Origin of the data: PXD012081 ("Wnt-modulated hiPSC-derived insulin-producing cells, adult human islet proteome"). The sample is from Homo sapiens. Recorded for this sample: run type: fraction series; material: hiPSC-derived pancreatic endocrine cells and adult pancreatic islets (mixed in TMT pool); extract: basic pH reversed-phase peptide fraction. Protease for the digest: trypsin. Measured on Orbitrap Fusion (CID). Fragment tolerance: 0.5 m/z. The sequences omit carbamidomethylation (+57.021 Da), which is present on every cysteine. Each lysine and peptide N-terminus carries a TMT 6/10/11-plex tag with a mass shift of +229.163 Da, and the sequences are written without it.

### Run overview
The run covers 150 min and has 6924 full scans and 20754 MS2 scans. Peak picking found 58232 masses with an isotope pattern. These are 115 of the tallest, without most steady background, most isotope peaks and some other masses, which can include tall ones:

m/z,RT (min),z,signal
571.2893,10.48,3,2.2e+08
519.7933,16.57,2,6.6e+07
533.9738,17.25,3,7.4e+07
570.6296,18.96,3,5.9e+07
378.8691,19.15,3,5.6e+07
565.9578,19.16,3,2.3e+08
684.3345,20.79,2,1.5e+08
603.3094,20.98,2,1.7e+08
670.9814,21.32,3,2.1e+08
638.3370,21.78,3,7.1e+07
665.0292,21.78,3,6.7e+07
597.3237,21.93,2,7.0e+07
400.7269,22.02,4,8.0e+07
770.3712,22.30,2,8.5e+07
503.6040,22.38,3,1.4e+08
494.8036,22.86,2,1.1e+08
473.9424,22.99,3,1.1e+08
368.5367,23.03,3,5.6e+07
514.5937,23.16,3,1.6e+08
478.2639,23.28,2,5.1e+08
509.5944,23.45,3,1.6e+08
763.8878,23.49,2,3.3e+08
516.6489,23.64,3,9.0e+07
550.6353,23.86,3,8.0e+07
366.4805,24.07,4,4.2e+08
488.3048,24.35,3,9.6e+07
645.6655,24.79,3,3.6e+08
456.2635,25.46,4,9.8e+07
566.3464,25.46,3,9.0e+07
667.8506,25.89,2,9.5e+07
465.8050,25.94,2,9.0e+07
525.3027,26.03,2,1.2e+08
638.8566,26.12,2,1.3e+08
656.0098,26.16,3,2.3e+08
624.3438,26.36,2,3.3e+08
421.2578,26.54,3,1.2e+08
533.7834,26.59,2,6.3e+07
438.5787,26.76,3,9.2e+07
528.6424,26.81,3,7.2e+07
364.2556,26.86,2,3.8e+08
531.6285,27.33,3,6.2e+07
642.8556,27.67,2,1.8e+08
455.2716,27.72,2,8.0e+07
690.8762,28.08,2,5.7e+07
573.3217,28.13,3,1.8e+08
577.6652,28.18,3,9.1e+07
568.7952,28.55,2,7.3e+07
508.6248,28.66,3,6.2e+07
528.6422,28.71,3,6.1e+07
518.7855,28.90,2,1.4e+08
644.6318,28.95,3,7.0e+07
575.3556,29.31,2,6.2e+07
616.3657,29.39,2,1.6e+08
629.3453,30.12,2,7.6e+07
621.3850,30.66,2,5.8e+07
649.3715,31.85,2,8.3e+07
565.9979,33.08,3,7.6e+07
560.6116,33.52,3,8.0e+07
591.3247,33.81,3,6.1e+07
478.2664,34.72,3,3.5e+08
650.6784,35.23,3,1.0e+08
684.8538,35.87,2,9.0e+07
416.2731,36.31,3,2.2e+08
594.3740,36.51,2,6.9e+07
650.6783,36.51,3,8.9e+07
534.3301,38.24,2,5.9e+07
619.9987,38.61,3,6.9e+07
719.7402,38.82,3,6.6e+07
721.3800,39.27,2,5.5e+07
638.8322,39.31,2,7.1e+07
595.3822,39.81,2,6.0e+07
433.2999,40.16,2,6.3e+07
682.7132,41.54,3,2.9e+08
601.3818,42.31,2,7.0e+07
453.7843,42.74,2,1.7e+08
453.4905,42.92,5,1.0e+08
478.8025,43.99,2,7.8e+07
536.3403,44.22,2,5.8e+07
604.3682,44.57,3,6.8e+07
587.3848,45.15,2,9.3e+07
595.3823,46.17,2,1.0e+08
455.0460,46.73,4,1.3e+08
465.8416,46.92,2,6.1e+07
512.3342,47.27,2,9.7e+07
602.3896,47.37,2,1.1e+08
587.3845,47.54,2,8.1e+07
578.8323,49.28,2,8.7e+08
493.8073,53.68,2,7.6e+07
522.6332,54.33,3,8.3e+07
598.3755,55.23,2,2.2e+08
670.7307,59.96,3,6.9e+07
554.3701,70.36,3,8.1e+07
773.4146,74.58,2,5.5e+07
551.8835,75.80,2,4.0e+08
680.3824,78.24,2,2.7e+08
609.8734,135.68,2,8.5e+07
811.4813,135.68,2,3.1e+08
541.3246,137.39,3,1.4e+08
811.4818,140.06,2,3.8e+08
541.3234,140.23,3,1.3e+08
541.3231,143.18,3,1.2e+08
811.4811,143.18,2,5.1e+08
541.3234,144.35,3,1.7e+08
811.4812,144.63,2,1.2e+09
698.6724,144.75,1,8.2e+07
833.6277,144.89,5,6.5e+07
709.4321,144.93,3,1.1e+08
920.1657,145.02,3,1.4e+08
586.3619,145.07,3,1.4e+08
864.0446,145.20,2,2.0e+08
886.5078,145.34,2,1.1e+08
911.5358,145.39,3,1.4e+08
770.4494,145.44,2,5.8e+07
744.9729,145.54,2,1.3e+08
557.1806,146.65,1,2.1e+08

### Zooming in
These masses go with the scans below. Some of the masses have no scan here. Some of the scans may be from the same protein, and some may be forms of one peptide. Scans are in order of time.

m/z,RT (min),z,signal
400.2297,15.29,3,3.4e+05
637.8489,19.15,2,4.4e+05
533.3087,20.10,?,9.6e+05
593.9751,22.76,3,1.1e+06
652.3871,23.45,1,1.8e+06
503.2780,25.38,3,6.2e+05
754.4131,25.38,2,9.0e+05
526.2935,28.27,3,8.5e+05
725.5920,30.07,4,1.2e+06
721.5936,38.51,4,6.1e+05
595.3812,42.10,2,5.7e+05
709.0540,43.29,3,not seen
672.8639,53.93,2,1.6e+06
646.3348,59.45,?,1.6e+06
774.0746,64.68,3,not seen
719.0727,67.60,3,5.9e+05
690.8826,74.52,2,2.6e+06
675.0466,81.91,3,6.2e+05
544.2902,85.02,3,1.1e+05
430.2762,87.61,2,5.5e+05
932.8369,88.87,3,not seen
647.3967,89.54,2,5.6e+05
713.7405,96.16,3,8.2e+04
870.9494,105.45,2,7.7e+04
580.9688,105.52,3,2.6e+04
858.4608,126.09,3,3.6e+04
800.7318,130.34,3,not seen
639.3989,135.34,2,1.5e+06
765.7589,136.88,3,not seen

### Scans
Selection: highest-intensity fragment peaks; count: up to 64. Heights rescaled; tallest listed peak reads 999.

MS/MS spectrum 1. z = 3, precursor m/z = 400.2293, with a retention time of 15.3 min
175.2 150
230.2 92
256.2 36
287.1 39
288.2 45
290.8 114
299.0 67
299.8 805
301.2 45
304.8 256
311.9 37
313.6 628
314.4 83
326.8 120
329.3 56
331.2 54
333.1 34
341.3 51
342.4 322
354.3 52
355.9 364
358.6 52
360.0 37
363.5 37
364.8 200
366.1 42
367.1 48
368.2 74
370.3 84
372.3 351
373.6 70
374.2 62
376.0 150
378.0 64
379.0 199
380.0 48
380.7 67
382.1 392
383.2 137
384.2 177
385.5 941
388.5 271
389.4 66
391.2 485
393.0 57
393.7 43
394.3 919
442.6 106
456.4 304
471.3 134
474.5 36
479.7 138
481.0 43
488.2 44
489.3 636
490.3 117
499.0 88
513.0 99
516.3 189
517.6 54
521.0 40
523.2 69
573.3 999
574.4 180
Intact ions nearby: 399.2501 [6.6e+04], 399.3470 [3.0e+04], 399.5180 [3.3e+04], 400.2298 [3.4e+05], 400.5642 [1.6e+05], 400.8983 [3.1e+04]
Interpreted peaks:
| m/z | ion |
|---|---|
| 175.2 | y(1) +R |
| 288.2 | y(2) +I |
| 516.3 | y(4) +DL |
| 573.3 | y(5) +G |
| 355.9 | y(6)^2 +H |
| 331.2 | b(1) +T |
| 489.3 | b(3) +AS |
| 313.6 | b(4)^2 +H |
| 342.4 | b(5)^2 +G |
| 456.4 | b(7)^2 +DL |
| 513.0 | b(8)^2 +I |
| 471.3 | b(3)-H2O |
| 384.2 | b(2)-H2O or y(3)-NH3 |
| 394.3 | precursor-H2O^3 |
| 490.3 | b(3) iso1 |
| 574.4 | y(5) iso1 |
Hits:
1. TASHGDLIR [95%]
From: Seizure 6-like protein 2 (SEZ6L2, Q6UXD5)

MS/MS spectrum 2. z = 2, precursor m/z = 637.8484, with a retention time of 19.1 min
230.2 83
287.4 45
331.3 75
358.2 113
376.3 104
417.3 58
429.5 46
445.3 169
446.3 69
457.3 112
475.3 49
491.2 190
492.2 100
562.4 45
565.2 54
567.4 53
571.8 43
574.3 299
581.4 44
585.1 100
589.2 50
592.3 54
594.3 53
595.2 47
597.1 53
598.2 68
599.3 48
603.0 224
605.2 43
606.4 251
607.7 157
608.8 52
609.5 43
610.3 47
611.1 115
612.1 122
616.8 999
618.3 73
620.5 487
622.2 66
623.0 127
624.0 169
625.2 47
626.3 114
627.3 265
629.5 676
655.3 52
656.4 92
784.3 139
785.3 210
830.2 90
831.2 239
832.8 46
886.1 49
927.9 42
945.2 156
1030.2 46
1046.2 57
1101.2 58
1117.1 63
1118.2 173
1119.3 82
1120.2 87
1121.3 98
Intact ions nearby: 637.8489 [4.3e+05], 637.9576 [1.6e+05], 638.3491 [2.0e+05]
Interpreted peaks:
| m/z | ion |
|---|---|
| 491.2 | y(5) |
| 620.5 | y(6) +E |
| 331.3 | b(1) +T |
| 445.3 | b(2) +N |
| 655.3 | b(4) +PI |
| 784.3 | b(5) +E |
| 417.3 | a(2) |
| 627.3 | a(4) |
| 446.3 | b(2) iso1 |
Hits:
1. TNPIETSGAR [90%]
From: Slit homolog 1 protein (SLIT1, O75093) (or a close relative)

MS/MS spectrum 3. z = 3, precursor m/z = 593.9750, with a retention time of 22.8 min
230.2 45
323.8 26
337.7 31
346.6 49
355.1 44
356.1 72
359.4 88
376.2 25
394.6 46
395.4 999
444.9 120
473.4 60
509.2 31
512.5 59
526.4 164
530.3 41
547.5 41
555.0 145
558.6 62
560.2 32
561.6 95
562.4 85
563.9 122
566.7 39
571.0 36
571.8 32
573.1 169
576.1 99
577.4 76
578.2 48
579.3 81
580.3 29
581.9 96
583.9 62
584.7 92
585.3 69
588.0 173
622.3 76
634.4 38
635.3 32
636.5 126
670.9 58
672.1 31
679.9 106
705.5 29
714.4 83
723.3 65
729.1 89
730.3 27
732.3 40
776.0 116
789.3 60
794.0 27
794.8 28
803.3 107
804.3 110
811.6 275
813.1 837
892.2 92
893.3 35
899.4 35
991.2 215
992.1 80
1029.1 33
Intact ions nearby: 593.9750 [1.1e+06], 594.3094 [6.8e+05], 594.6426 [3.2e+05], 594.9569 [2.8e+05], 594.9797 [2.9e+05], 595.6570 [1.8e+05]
Interpreted peaks:
| m/z | ion |
|---|---|
| 509.2 | y(4) |
| 729.1 | y(6) +GY |
| 892.2 | y(7) +Y |
| 991.2 | y(8) +V |
| 732.3 | y(10)^2 +KD |
| 789.3 | b(3) +SKD |
| 395.4 | b(3)^2 |
| 444.9 | b(4)^2 +V |
| 526.4 | b(5)^2 +Y |
| 555.0 | b(6)^2 +G |
| 636.5 | b(7)^2 +Y |
| 679.9 | b(8)^2 +S |
| 803.3 | b(10)^2 +SC |
| 714.4 | b(9)-H2O^2 |
| 588.0 | precursor-H2O^3 |
| 730.3 | y(6) iso1 |
| 893.3 | y(7) iso1 |
| 992.1 | y(8) iso1 |
Hits:
1. SKDVYGYSSCR [99%]
From: Coiled-coil domain-containing protein 71L (CCDC71L, Q8N9Z2)

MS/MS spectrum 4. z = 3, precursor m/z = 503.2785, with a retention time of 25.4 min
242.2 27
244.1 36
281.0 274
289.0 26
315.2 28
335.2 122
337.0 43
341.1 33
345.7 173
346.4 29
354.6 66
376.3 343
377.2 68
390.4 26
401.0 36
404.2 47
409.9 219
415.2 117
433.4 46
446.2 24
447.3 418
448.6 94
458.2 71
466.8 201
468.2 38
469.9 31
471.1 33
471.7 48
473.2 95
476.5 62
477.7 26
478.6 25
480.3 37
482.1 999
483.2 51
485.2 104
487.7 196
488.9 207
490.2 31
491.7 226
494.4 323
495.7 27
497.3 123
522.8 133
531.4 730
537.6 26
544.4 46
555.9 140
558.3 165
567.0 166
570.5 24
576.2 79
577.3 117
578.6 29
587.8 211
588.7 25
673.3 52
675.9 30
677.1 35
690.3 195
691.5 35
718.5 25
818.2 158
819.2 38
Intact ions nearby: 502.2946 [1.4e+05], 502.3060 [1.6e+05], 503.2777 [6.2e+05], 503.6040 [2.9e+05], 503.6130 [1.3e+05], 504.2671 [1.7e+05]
Interpreted peaks:
| m/z | ion |
|---|---|
| 376.3 | y(1) +K |
| 447.3 | y(2) +A |
| 576.2 | y(3) +E |
| 577.3 | b(3) +AEM(+15.99) |
| 531.4 | b(7)^2 |
| 567.0 | b(8)^2 +A |
| 345.7 | y(4)^2 or b(4)^2 |
| 409.9 | y(5)^2 or b(5)^2 |
| 690.3 | y(4) or b(4) |
| 818.2 | b(5) or y(5) |
| 497.3 | precursor-H2O^3 |
| 377.2 | y(1) iso1 |
Hits:
1. AEM(+15.99)LQNEAK [99%]
From: Laminin subunit beta-1 (LAMB1, P07942)

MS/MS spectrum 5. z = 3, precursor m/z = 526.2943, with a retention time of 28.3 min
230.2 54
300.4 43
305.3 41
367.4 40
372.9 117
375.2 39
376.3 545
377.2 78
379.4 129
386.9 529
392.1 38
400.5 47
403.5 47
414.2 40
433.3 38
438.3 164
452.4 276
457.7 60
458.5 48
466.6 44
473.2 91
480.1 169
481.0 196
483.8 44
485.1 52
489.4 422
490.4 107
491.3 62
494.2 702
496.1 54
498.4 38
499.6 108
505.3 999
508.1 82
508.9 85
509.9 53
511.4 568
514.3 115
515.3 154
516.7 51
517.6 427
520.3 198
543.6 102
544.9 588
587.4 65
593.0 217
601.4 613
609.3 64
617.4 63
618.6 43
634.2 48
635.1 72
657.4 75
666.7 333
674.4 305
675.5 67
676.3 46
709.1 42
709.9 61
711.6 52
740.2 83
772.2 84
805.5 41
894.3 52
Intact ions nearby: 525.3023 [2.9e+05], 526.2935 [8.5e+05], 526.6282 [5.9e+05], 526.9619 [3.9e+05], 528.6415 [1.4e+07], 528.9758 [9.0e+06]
Interpreted peaks:
| m/z | ion |
|---|---|
| 376.3 | y(1) +K |
| 489.4 | y(2) +L |
| 617.4 | y(3) +Q |
| 674.4 | y(4) +G |
| 805.5 | y(5) +M |
| 367.4 | b(1) +H |
| 609.3 | b(4) +GGQ |
| 772.2 | b(5) +Y |
| 386.9 | b(5)^2 |
| 452.4 | b(6)^2 +M |
| 481.0 | b(7)^2 +G |
| 544.9 | b(8)^2 +Q |
| 601.4 | b(9)^2 +L |
| 657.4 | y(4)-NH3 |
| 520.3 | precursor-H2O^3 |
| 377.2 | y(1) iso1 |
| 490.4 | y(2) iso1 |
| 675.5 | y(4) iso1 |
Hits:
1. HGGQYMGQLK [99%]
From: DNA topoisomerase 2-binding protein 1 (TOPBP1, Q92547)

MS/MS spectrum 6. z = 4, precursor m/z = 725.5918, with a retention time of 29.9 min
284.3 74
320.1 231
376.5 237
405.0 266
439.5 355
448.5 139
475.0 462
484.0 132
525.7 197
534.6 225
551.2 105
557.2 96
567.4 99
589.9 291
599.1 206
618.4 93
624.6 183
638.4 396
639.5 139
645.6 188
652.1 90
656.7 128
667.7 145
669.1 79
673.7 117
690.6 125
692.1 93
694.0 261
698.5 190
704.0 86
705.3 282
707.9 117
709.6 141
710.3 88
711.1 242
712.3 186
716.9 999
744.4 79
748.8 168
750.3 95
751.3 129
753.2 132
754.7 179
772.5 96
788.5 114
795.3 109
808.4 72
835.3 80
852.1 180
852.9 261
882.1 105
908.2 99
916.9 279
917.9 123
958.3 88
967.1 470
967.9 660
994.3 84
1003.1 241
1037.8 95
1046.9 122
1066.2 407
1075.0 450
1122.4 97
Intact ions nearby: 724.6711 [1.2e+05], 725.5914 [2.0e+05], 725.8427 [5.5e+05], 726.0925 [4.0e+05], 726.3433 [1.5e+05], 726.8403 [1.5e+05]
Interpreted peaks:
| m/z | ion |
|---|---|
| 652.1 | y(5) |
| 753.2 | y(6) +T |
| 882.1 | y(7) +E |
| 795.3 | y(11)^2 |
| 916.9 | y(13)^2 +ED |
| 967.1 | y(14)^2 +T |
| 1003.1 | y(15)^2 +A |
| 669.1 | y(15)^3 |
| 1046.9 | y(16)^2 +S |
| 1075.0 | y(17)^2 +G |
| 567.4 | b(3) +HSL |
| 284.3 | b(3)^2 |
| 638.4 | b(4) +A |
| 751.3 | b(5) +L |
| 376.5 | b(5)^2 |
| 808.4 | b(6) +G |
| 448.5 | b(7)^2 +S |
| 484.0 | b(8)^2 +A |
| 534.6 | b(9)^2 +T |
| 599.1 | b(10)^2 +E |
| 656.7 | b(11)^2 +D |
| 835.3 | b(12)^2 +K |
| 716.9 | b(16)^3 or y(17)^3 |
| 639.5 | b(4) iso1 |
Hits:
1. HSLALGSATEDKDSM(+15.99)ETDDCSR [99%]
From: Nucleoporin NUP188 (NUP188, Q5SRE5)

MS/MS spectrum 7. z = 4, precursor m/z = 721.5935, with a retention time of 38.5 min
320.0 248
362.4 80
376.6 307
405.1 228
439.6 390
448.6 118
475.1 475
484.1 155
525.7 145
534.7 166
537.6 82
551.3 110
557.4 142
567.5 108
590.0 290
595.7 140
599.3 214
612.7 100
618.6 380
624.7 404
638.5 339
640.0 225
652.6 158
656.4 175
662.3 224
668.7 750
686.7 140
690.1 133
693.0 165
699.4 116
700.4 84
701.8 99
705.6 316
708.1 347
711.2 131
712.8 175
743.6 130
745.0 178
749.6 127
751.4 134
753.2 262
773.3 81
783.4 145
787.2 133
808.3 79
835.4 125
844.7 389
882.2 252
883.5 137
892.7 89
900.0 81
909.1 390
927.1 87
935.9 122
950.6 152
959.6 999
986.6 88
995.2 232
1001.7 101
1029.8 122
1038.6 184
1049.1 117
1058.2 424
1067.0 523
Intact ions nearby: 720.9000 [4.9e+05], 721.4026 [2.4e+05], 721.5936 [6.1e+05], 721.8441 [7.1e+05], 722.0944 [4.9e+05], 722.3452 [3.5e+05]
Relative to scan 6, this peptide measures about 15.99 Da lighter. The peaks in common include that scan's b(3), b(4), b(5), b(5)^2, b(6), b(11)^2, y(6) and y(7). Moved by the same mass, divided by the ion's charge: that scan's y(13)^2 to 909.1, y(14)^2 to 959.6, y(16)^2 to 1038.6, y(17)^2 to 1067.0.
Interpreted peaks:
| m/z | ion |
|---|---|
| 753.2 | y(6) |
| 882.2 | y(7) +E |
| 844.7 | y(12)^2 |
| 909.1 | y(13)^2 +E |
| 959.6 | y(14)^2 +T |
| 1038.6 | y(16)^2 +SA |
| 1067.0 | y(17)^2 +G |
| 567.5 | b(3) +HSL |
| 638.5 | b(4) +A |
| 751.4 | b(5) +L |
| 376.6 | b(5)^2 |
| 808.3 | b(6) +G |
| 656.4 | b(11)^2 |
| 892.7 | b(13)^2 +KD |
| 935.9 | b(14)^2 +S |
| 624.7 | b(14)^3 |
| 1001.7 | b(15)^2 +M |
| 405.1 | y(3)-NH3 or b(6)^2 |
| 995.2 | y(8)-H2O or y(15)^2 |
Hits:
1. HSLALGSATEDKDSMETDDCSR [99%]
From: Nucleoporin NUP188 (NUP188, Q5SRE5)

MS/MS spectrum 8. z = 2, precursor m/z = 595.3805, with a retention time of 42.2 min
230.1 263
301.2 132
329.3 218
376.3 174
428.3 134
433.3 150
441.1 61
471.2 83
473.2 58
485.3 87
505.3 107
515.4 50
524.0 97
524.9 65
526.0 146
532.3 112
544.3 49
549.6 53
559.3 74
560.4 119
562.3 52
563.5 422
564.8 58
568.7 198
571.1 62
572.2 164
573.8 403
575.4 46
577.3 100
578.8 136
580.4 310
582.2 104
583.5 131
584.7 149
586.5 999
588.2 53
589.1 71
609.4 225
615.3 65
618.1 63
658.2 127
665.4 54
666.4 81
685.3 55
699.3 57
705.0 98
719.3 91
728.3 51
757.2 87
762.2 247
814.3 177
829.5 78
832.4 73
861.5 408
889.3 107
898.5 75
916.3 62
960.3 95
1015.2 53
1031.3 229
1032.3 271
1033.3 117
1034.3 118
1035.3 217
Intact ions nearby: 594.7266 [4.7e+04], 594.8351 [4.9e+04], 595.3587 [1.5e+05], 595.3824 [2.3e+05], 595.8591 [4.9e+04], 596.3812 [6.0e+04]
Interpreted peaks:
| m/z | ion |
|---|---|
| 376.3 | y(1) +K |
| 505.3 | y(2) +E |
| 762.2 | y(5) +GSL |
| 861.5 | y(6) +V |
| 329.3 | b(1) +V |
| 428.3 | b(2) +V |
| 485.3 | b(3) +G |
| 572.2 | b(4) +S |
| 685.3 | b(5) +L |
| 814.3 | b(6) +E |
| 301.2 | a(1) |
| 544.3 | a(4) |
| 586.5 | precursor-H2O^2 |
Hits:
1. VVGSLEK [99%]
From: Transmembrane protein with metallophosphoesterase domain (TMPPE, Q6ZT21)

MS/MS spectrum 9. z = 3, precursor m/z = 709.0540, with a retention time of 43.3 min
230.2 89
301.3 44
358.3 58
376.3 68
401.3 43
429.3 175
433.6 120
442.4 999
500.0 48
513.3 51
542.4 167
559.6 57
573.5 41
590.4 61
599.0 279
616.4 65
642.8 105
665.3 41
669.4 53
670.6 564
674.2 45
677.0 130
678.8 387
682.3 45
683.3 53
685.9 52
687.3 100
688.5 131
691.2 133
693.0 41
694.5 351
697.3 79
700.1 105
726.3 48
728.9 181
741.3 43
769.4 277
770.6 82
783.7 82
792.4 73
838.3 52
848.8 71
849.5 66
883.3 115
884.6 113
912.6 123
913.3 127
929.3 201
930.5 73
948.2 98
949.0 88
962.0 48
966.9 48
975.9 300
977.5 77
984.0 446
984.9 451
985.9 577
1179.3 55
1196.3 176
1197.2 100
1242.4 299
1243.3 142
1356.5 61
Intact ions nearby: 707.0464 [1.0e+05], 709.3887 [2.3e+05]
Interpreted peaks:
| m/z | ion |
|---|---|
| 883.3 | y(5) |
| 442.4 | y(5)^2 |
| 1196.3 | y(8) +PTD |
| 599.0 | y(8)^2 |
| 1356.5 | y(9) +C |
| 678.8 | y(9)^2 |
| 728.9 | y(10)^2 +V |
| 792.4 | y(11)^2 +Q |
| 848.8 | y(12)^2 +L |
| 884.6 | y(13)^2 +A |
| 913.3 | y(14)^2 +G |
| 301.3 | b(1) +A |
| 358.3 | b(2) +G |
| 429.3 | b(3) +A |
| 542.4 | b(4) +L |
| 769.4 | b(6) +QV |
| 929.3 | b(7) +C |
| 1242.4 | b(10) +PTD |
| 665.3 | b(11)^2 +S |
| 975.9 | b(14)^2 +YTK |
| 616.4 | y(3)-NH3 |
| 966.9 | b(14)-H2O^2 |
| 741.3 | a(6) |
| 783.7 | y(11)-NH3^2 or y(11)-H2O^2 |
| 1197.2 | y(8) iso1 |
| 1243.3 | b(10) iso1 |
Hits:
1. AGALQVCPTDSYTKR [99%]
From: Talin-2 (TLN2, Q9Y4G6)

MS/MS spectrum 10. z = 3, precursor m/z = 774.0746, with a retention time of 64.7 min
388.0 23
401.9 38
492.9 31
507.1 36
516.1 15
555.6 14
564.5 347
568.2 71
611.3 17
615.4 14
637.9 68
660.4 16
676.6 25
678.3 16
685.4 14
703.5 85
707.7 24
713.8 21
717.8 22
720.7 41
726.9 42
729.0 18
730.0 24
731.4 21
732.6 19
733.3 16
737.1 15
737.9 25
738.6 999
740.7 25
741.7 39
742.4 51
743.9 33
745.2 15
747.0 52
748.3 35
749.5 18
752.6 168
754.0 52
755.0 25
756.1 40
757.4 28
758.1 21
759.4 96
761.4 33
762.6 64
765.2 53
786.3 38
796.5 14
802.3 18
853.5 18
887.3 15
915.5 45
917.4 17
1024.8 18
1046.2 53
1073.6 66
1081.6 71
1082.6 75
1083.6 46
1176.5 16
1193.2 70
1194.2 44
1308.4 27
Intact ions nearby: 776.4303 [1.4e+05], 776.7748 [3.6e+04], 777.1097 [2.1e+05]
Interpreted peaks:
| m/z | ion |
|---|---|
| 786.3 | y(7) |
| 1046.2 | y(9) +ME |
| 1193.2 | y(10) +F |
| 1308.4 | y(11) +D |
| 564.5 | b(6)^2 |
| 703.5 | b(8)^2 +FM |
| 759.4 | y(13)^2 or b(9)-NH3^2 |
| 1194.2 | y(10) iso1 |
Hits:
1. SKQPLDFMEGNQNTPR [99%]
From: Inactive phospholipase C-like protein 1 (PLCL1, Q15111)

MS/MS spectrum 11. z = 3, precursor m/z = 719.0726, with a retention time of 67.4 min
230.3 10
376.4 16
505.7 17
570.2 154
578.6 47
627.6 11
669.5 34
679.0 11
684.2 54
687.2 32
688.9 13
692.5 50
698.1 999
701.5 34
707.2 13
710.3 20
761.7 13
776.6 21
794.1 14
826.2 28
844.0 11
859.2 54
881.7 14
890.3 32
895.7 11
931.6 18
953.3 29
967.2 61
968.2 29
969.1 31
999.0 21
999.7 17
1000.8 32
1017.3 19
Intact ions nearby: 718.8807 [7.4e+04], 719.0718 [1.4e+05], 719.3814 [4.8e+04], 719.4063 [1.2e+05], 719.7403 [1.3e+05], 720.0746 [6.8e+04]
Interpreted peaks:
| m/z | ion |
|---|---|
| 570.2 | y(5)^2 |
| 684.2 | y(7)^2 +ID |
| 776.6 | y(9)^2 +AN |
| 890.3 | y(11)^2 +QV |
| 1000.8 | b(7)-NH3 |
Hits:
1. M(+15.99)QVANIDKFEEK [99%]
From: Mitochondrial inner membrane m-AAA protease component paraplegin (SPG7, Q9UQ90)

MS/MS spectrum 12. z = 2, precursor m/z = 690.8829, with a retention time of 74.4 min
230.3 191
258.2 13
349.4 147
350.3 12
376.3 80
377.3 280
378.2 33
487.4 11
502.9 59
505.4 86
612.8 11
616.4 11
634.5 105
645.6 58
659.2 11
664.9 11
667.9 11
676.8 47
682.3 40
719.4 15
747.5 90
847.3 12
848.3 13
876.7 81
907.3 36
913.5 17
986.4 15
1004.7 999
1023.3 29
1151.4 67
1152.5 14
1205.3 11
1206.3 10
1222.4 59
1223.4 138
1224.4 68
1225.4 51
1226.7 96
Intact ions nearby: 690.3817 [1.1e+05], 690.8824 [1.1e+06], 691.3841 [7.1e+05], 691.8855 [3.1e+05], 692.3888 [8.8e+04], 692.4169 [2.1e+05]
Interpreted peaks:
| m/z | ion |
|---|---|
| 376.3 | y(1) +K |
| 505.4 | y(2) +E |
| 1004.7 | y(6) |
| 502.9 | y(6)^2 |
| 377.3 | b(1) +F |
| 876.7 | b(5) |
| 349.4 | a(1) |
| 634.5 | y(3) or b(3) |
| 747.5 | y(4) or b(4) |
| 378.2 | b(1) iso1 |
Hits:
1. FPCLEEK [99%]
From: RNA cytidine acetyltransferase (NAT10, Q9H0A0)

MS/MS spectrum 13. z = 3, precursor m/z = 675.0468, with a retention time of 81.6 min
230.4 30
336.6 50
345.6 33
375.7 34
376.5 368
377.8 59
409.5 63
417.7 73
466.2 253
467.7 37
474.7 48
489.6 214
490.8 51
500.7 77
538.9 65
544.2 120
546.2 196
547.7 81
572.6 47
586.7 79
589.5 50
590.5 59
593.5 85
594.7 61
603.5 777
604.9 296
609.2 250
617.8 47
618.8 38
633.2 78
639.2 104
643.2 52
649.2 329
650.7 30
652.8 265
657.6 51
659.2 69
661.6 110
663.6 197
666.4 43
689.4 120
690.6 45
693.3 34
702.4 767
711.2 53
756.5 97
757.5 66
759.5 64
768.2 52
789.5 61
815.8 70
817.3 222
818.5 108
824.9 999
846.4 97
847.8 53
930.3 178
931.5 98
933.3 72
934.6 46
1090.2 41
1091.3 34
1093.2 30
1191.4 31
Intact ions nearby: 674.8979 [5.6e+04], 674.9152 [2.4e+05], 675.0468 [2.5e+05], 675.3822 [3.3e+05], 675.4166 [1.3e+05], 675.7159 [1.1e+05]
Interpreted peaks:
| m/z | ion |
|---|---|
| 376.5 | y(1) +K |
| 489.6 | y(2) +L |
| 603.5 | y(3) +N |
| 702.4 | y(4) +V |
| 789.5 | y(5) +S |
| 846.4 | y(6) +G |
| 547.7 | y(8)^2 +CS |
| 590.5 | b(4) |
| 689.4 | b(5) +V |
| 817.3 | b(6) +Q |
| 930.3 | b(7) +I |
| 466.2 | b(7)^2 |
| 546.2 | b(8)^2 +C |
| 589.5 | b(9)^2 +S |
| 617.8 | b(10)^2 +G |
| 661.6 | b(11)^2 +S |
| 824.9 | b(14)^2 +VNL |
| 609.2 | b(10)-H2O^2 or b(10)-NH3^2 |
| 652.8 | b(11)-H2O^2 or b(11)-NH3^2 |
| 818.5 | b(6) iso1 |
| 931.5 | b(7) iso1 |
Hits:
1. STATVQICSGSVNLK [99%]
From: Protein odr-4 homolog (ODR4, Q5SWX8)

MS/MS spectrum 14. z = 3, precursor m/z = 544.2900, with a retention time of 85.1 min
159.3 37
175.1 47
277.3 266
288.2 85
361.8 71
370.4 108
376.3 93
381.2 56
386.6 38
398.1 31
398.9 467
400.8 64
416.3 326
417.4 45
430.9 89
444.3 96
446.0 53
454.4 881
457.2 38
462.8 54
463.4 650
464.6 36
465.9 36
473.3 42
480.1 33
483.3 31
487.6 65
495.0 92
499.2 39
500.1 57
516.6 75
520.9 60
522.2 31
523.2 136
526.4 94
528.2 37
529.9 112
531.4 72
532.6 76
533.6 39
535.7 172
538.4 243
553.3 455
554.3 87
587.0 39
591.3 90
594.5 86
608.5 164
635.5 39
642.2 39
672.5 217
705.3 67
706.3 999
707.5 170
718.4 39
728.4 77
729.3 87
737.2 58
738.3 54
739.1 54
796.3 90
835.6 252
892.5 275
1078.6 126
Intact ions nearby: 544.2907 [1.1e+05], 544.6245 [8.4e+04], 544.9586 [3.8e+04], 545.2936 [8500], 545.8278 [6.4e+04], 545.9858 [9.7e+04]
Interpreted peaks:
| m/z | ion |
|---|---|
| 175.1 | y(1) +R |
| 288.2 | y(2) +I |
| 553.3 | y(4) +HQ |
| 277.3 | y(4)^2 |
| 370.4 | y(5)^2 +W |
| 796.3 | y(6) +G |
| 398.9 | y(6)^2 |
| 463.4 | y(7)^2 +E |
| 520.9 | y(8)^2 +D |
| 594.5 | y(9)^2 +F |
| 444.3 | b(2) +TL |
| 591.3 | b(3) +F |
| 706.3 | b(4) +D |
| 835.6 | b(5) +E |
| 892.5 | b(6) +G |
| 1078.6 | b(7) +W |
| 608.5 | b(8)^2 +H |
| 672.5 | b(9)^2 +Q |
| 729.3 | b(10)^2 +I |
| 454.4 | y(7)-H2O^2 |
| 416.3 | y(3) or a(2) |
| 538.4 | precursor-H2O^3 |
| 159.3 | Imm-W |
| 554.3 | y(4) iso1 |
| 707.5 | b(4) iso1 |
Hits:
1. TLFDEGWHQIR [99%]
From: Collagen alpha-1(XXI) chain (COL21A1, Q96P44)

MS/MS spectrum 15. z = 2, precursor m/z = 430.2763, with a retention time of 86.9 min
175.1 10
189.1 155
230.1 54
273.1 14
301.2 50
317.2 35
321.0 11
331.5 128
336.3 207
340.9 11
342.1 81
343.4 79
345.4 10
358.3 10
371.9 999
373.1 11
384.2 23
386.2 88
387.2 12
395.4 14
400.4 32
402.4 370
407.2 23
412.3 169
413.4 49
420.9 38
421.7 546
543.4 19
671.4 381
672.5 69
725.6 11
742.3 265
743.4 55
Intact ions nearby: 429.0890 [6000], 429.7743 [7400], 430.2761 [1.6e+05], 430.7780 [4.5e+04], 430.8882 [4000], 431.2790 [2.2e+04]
Interpreted peaks:
| m/z | ion |
|---|---|
| 189.1 | y(2) +GL |
| 400.4 | b(2) +VA |
| 671.4 | b(5) +GIT |
| 301.2 | a(1) |
| 421.7 | precursor-H2O^2 |
| 672.5 | b(5) iso1 |
Hits:
1. VAGITGL [35%]
2. VAGITGI [35%]
Leucine and isoleucine cannot be told apart here.
From: Mitogen-activated protein kinase kinase kinase kinase 1 (MAP4K1, Q92918) (or a close relative), if the peptide is right

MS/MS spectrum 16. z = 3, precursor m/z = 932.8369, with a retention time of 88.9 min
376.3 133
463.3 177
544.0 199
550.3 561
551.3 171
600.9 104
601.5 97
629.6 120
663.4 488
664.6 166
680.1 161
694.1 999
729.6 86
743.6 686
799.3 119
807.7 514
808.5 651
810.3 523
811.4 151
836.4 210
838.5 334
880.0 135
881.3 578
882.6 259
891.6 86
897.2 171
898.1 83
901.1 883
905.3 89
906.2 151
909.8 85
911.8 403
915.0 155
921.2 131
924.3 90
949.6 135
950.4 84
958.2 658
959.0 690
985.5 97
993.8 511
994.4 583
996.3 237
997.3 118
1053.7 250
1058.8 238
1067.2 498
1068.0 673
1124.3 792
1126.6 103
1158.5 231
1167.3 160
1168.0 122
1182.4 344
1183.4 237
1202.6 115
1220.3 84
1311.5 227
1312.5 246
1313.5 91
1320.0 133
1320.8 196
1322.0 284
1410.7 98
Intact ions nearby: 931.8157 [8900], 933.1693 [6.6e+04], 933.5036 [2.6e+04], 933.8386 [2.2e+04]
Interpreted peaks:
| m/z | ion |
|---|---|
| 376.3 | y(1) +K |
| 463.3 | y(2) +S |
| 550.3 | y(3) +S |
| 663.4 | y(4) +L |
| 810.3 | y(5) +F |
| 881.3 | y(6) +A |
| 996.3 | y(7) +D |
| 1182.4 | y(9) +GE |
| 1311.5 | y(10) +E |
| 1410.7 | y(11) +V |
| 1220.3 | y(18)^2 |
| 544.0 | b(5)^2 |
| 600.9 | b(6)^2 +N |
| 694.1 | b(8)^2 +GE |
| 743.6 | b(9)^2 +V |
| 807.7 | b(10)^2 +E |
| 836.4 | b(11)^2 +G |
| 901.1 | b(12)^2 +E |
| 959.0 | b(13)^2 +D |
| 994.4 | b(14)^2 +A |
| 1068.0 | b(15)^2 +F |
| 1124.3 | b(16)^2 +L |
| 1167.3 | b(17)^2 +S |
| 949.6 | b(13)-H2O^2 |
| 1158.5 | b(17)-H2O^2 |
| 551.3 | y(3) iso1 |
| 811.4 | y(5) iso1 |
| 997.3 | y(7) iso1 |
| 1183.4 | y(9) iso1 |
Hits:
1. QKELENGEVEGEDAFLSSK [99%]
From: Leucine zipper protein 1 (LUZP1, Q86V48)

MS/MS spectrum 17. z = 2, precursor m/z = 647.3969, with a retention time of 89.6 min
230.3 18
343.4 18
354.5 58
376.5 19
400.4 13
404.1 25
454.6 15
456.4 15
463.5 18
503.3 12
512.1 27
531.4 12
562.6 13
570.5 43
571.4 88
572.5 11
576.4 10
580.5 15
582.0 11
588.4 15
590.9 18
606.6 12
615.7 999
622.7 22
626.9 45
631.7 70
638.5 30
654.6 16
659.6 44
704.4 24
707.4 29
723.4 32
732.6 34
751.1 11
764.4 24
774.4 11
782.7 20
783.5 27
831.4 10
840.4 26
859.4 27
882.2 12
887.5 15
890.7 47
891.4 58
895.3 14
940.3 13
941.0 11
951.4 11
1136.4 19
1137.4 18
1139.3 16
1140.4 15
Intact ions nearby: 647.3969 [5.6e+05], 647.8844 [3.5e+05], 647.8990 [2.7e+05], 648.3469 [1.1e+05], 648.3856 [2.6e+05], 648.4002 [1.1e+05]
Interpreted peaks:
| m/z | ion |
|---|---|
| 723.4 | y(4) |
| 571.4 | b(3) +LLD |
| 890.7 | a(6) |
| 638.5 | precursor-H2O^2 |
| 572.5 | b(3) iso1 |
Hits:
1. LLDM(+15.99)LSK [90%]
From: Rabankyrin-5 (ANKFY1, Q9P2R3)

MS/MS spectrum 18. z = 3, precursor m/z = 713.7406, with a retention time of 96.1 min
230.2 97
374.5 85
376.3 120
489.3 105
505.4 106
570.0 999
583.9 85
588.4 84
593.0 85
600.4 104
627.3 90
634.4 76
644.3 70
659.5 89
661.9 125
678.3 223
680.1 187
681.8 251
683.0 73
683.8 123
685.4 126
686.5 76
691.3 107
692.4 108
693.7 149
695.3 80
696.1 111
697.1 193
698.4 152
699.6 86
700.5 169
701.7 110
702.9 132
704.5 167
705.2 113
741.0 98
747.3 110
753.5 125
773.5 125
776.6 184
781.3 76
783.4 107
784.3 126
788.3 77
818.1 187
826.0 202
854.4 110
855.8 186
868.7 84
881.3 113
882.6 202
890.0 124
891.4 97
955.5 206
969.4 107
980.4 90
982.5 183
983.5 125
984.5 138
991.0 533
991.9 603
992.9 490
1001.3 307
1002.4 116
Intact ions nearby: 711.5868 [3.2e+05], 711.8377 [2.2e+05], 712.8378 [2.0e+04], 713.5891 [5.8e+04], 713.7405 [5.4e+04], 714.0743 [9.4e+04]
Relative to scan 11, this peptide measures about 16.00 Da lighter. Shared peaks include that scan's y(5)^2, y(7)^2, y(9)^2 and y(11)^2.
Interpreted peaks:
| m/z | ion |
|---|---|
| 376.3 | y(1) +K |
| 505.4 | y(2) +E |
| 634.4 | y(3) +E |
| 781.3 | y(4) +F |
| 570.0 | y(5)^2 +K |
| 627.3 | y(6)^2 +D |
| 683.8 | y(7)^2 +I |
| 741.0 | y(8)^2 +N |
| 776.6 | y(9)^2 +A |
| 826.0 | y(10)^2 +V |
| 890.0 | y(11)^2 +Q |
| 489.3 | b(2) +MQ |
| 588.4 | b(3) +V |
| 659.5 | b(4) +A |
| 773.5 | b(5) +N |
| 1001.3 | b(7) +ID |
| 680.1 | b(8)^2 +K |
| 753.5 | b(9)^2 +F |
| 818.1 | b(10)^2 +E |
| 882.6 | b(11)^2 +E |
| 1002.4 | b(7) iso1 |
Hits:
1. MQVANIDKFEEK [99%]
From: Mitochondrial inner membrane m-AAA protease component paraplegin (SPG7, Q9UQ90)

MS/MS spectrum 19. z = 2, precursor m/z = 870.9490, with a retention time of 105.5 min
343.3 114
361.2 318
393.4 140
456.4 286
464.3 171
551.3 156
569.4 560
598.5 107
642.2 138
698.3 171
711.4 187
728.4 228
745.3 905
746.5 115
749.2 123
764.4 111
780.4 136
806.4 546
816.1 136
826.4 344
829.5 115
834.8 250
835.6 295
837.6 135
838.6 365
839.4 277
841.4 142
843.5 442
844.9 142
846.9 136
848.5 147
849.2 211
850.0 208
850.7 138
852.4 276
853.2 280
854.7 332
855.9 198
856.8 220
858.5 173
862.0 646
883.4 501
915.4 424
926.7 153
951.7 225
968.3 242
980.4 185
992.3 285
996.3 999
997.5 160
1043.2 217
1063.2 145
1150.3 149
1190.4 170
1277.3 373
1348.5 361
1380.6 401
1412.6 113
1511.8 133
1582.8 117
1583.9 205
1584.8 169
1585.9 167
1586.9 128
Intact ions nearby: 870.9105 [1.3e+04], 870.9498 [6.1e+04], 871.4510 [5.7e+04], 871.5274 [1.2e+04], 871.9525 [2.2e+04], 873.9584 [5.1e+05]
Interpreted peaks:
| m/z | ion |
|---|---|
| 361.2 | y(2) +WR |
| 745.3 | y(6) |
| 858.5 | y(7) +I |
| 915.4 | y(8) +G |
| 1043.2 | y(9) +Q |
| 1190.4 | y(10) +F |
| 1277.3 | y(11) +S |
| 1348.5 | y(12) +A |
| 393.4 | b(1) +Y |
| 464.3 | b(2) +A |
| 551.3 | b(3) +S |
| 698.3 | b(4) +F |
| 826.4 | b(5) +Q |
| 883.4 | b(6) +G |
| 996.3 | b(7) +I |
| 1380.6 | b(11) |
| 862.0 | precursor-H2O^2 |
| 746.5 | y(6) iso1 |
Hits:
1. YASFQGIPSAEWR [99%]
From: LHFPL tetraspan subfamily member 6 protein (LHFPL6, Q9Y693)

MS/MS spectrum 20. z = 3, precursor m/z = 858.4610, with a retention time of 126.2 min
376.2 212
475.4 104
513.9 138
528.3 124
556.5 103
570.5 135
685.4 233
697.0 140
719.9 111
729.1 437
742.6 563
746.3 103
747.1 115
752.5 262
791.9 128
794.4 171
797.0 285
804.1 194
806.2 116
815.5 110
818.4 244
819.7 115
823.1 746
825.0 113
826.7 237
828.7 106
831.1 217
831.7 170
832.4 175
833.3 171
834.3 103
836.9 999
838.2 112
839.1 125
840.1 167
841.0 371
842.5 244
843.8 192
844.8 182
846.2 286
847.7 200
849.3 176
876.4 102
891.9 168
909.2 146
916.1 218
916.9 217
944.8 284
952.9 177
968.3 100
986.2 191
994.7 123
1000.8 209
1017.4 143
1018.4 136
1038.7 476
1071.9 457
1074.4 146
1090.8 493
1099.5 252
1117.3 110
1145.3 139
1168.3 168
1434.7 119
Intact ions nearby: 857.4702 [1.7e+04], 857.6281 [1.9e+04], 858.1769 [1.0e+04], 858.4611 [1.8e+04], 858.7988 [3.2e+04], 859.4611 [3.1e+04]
Interpreted peaks:
| m/z | ion |
|---|---|
| 376.2 | y(1) +K |
| 475.4 | y(2) +V |
| 685.4 | y(4) +PI |
| 742.6 | y(5) +G |
| 1434.7 | y(11) |
| 528.3 | b(3) +NLA |
| 513.9 | b(7)^2 |
| 729.1 | b(11)^2 |
| 794.4 | b(12)^2 +M |
| 944.8 | b(15)^2 +EDG |
| 719.9 | b(11)-H2O^2 |
| 1090.8 | b(18)-H2O^2 |
| 570.5 | b(8)^2 or y(3)-H2O |
| 1099.5 | b(18)^2 or y(8)-H2O |
Hits:
1. NLALM(+15.99)THITTDMEDGPIVK [99%]
From: DNA-directed RNA polymerase III subunit RPC2 (POLR3B, Q9NW08)

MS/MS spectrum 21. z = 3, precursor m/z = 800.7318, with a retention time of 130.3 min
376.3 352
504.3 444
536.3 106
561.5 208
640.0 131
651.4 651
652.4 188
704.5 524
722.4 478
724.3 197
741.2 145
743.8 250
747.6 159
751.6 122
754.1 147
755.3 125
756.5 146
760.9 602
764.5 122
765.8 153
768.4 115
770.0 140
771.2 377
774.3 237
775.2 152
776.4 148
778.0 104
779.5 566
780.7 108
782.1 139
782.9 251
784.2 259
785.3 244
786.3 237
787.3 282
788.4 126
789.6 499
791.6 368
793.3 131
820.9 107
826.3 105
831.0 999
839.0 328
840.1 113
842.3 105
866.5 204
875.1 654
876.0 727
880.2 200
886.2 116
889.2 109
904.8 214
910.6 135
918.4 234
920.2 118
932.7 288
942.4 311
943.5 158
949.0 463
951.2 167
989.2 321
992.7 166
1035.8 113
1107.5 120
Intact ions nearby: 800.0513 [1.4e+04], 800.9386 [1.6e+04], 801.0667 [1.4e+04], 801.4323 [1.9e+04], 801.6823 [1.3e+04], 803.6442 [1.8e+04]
Interpreted peaks:
| m/z | ion |
|---|---|
| 376.3 | y(1) +K |
| 504.3 | y(2) +Q |
| 651.4 | y(3) +F |
| 722.4 | y(4) +A |
| 793.3 | y(5) +A |
| 932.7 | y(15)^2 |
| 918.4 | b(6) |
| 640.0 | b(9)^2 +ACE |
| 704.5 | b(10)^2 +E |
| 760.9 | b(11)^2 +L |
| 949.0 | b(15)^2 |
| 787.3 | b(5)-H2O |
| 831.0 | b(13)-H2O^2 |
| 866.5 | b(14)-H2O^2 |
| 652.4 | y(3) iso1 |
| 788.4 | b(5)-H2O iso1 |
Hits:
1. M(+15.99)CGPNLACEELSAAFQK [99%]
From: Maestro heat-like repeat-containing protein family member 1 (MROH1, Q8NDA8)

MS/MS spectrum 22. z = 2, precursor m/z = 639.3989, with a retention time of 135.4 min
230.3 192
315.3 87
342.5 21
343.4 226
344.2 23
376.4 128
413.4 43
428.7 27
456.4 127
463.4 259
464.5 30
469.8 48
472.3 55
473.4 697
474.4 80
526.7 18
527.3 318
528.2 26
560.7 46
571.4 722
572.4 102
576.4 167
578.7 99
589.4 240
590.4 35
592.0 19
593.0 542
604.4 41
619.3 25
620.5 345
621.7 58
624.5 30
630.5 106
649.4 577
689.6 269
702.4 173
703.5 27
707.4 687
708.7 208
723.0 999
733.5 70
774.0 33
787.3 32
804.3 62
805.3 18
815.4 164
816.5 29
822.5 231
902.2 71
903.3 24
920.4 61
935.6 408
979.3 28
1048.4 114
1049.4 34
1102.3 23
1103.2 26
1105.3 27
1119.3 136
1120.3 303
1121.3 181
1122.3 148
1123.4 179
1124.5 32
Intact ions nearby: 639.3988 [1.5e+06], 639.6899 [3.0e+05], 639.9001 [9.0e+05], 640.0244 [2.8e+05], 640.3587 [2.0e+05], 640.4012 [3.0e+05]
Interpreted peaks:
| m/z | ion |
|---|---|
| 376.4 | y(1) +K |
| 463.4 | y(2) +S |
| 576.4 | y(3) +L |
| 707.4 | y(4) +M |
| 822.5 | y(5) +D |
| 935.6 | y(6) +L |
| 343.4 | b(1) +L |
| 456.4 | b(2) +L |
| 571.4 | b(3) +D |
| 702.4 | b(4) +M |
| 815.4 | b(5) +L |
| 689.6 | y(4)-H2O |
| 804.3 | y(5)-H2O |
| 315.3 | a(1) |
| 630.5 | precursor-H2O^2 |
| 464.5 | y(2) iso1 |
| 572.4 | b(3) iso1 |
| 703.5 | b(4) iso1 |
| 816.5 | b(5) iso1 |
Hits:
1. LLDMLSK [99%]
From: Rabankyrin-5 (ANKFY1, Q9P2R3)

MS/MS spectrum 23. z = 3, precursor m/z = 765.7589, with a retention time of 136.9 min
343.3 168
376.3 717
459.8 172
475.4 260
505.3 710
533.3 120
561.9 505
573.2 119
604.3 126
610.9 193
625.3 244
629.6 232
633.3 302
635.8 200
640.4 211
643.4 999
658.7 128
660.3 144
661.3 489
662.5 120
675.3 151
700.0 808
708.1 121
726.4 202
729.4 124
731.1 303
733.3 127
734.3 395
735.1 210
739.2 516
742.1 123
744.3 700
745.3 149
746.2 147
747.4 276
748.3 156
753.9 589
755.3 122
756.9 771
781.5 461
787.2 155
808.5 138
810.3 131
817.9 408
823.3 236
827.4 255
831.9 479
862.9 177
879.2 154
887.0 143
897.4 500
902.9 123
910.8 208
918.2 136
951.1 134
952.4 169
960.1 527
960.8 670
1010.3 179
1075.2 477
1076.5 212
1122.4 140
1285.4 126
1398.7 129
Interpreted peaks:
| m/z | ion |
|---|---|
| 376.3 | y(1) +K |
| 505.3 | y(2) +E |
| 633.3 | y(3) +Q |
| 734.3 | y(4) +T |
| 897.4 | y(5) +Y |
| 1010.3 | y(6) +L |
| 787.2 | y(11)^2 |
| 343.3 | b(1) +L |
| 625.3 | b(4) +PGQ |
| 533.3 | b(8)^2 |
| 1122.4 | b(9) +G |
| 561.9 | b(9)^2 |
| 643.4 | b(10)^2 +Y |
| 1398.7 | b(11) +L |
| 700.0 | b(11)^2 |
| 781.5 | b(12)^2 +Y |
| 831.9 | b(13)^2 +T |
| 960.8 | b(15)^2 +QE |
| 887.0 | b(14)-H2O^2 |
| 823.3 | b(6) or b(13)-H2O^2 |
| 735.1 | y(4) iso1 |
Hits:
1. LPGQPTIEGYLYTQEK [99%]
From: Oligophrenin-1 (OPHN1, O60890)

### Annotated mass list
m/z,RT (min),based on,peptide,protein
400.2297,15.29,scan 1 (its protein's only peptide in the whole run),TASHGDLIR,SEZ6L2 (rests on one peptide)
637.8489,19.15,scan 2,TNPIETSGAR,SLIT1 (or a close relative)
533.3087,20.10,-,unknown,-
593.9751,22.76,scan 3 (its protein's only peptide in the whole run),SKDVYGYSSCR,CCDC71L (rests on one peptide)
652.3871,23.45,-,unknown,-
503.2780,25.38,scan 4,AEM(+15.99)LQNEAK,LAMB1
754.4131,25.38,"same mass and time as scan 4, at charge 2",AEM(+15.99)LQNEAK,LAMB1
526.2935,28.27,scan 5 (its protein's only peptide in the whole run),HGGQYMGQLK,TOPBP1 (rests on one peptide)
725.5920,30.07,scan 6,HSLALGSATEDKDSM(+15.99)ETDDCSR,NUP188
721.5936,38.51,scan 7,HSLALGSATEDKDSMETDDCSR,NUP188
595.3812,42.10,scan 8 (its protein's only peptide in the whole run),VVGSLEK,TMPPE (rests on one peptide)
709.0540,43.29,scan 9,AGALQVCPTDSYTKR,TLN2
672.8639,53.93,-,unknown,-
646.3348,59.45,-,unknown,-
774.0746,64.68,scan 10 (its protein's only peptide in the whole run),SKQPLDFMEGNQNTPR,PLCL1 (rests on one peptide)
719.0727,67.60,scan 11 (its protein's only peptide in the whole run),M(+15.99)QVANIDKFEEK,SPG7 (rests on one peptide)
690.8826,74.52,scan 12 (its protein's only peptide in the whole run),FPCLEEK,NAT10 (rests on one peptide)
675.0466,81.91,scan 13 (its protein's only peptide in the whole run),STATVQICSGSVNLK,ODR4 (rests on one peptide)
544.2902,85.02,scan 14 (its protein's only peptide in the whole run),TLFDEGWHQIR,COL21A1 (rests on one peptide)
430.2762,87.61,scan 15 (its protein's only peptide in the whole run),VAGITGL (only a guess),"MAP4K1 (or a close relative), if the peptide is right (rests on one peptide)"
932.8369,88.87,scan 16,QKELENGEVEGEDAFLSSK,LUZP1
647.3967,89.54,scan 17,LLDM(+15.99)LSK,ANKFY1
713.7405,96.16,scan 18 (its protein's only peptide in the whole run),MQVANIDKFEEK,SPG7 (rests on one peptide)
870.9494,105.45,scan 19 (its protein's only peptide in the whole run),YASFQGIPSAEWR,LHFPL6 (rests on one peptide)
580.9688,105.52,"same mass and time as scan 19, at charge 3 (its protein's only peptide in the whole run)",YASFQGIPSAEWR,LHFPL6 (rests on one peptide)
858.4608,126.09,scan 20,NLALM(+15.99)THITTDMEDGPIVK,POLR3B
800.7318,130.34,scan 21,M(+15.99)CGPNLACEELSAAFQK,MROH1
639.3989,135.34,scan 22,LLDMLSK,ANKFY1
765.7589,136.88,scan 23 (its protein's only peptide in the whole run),LPGQPTIEGYLYTQEK,OPHN1 (rests on one peptide)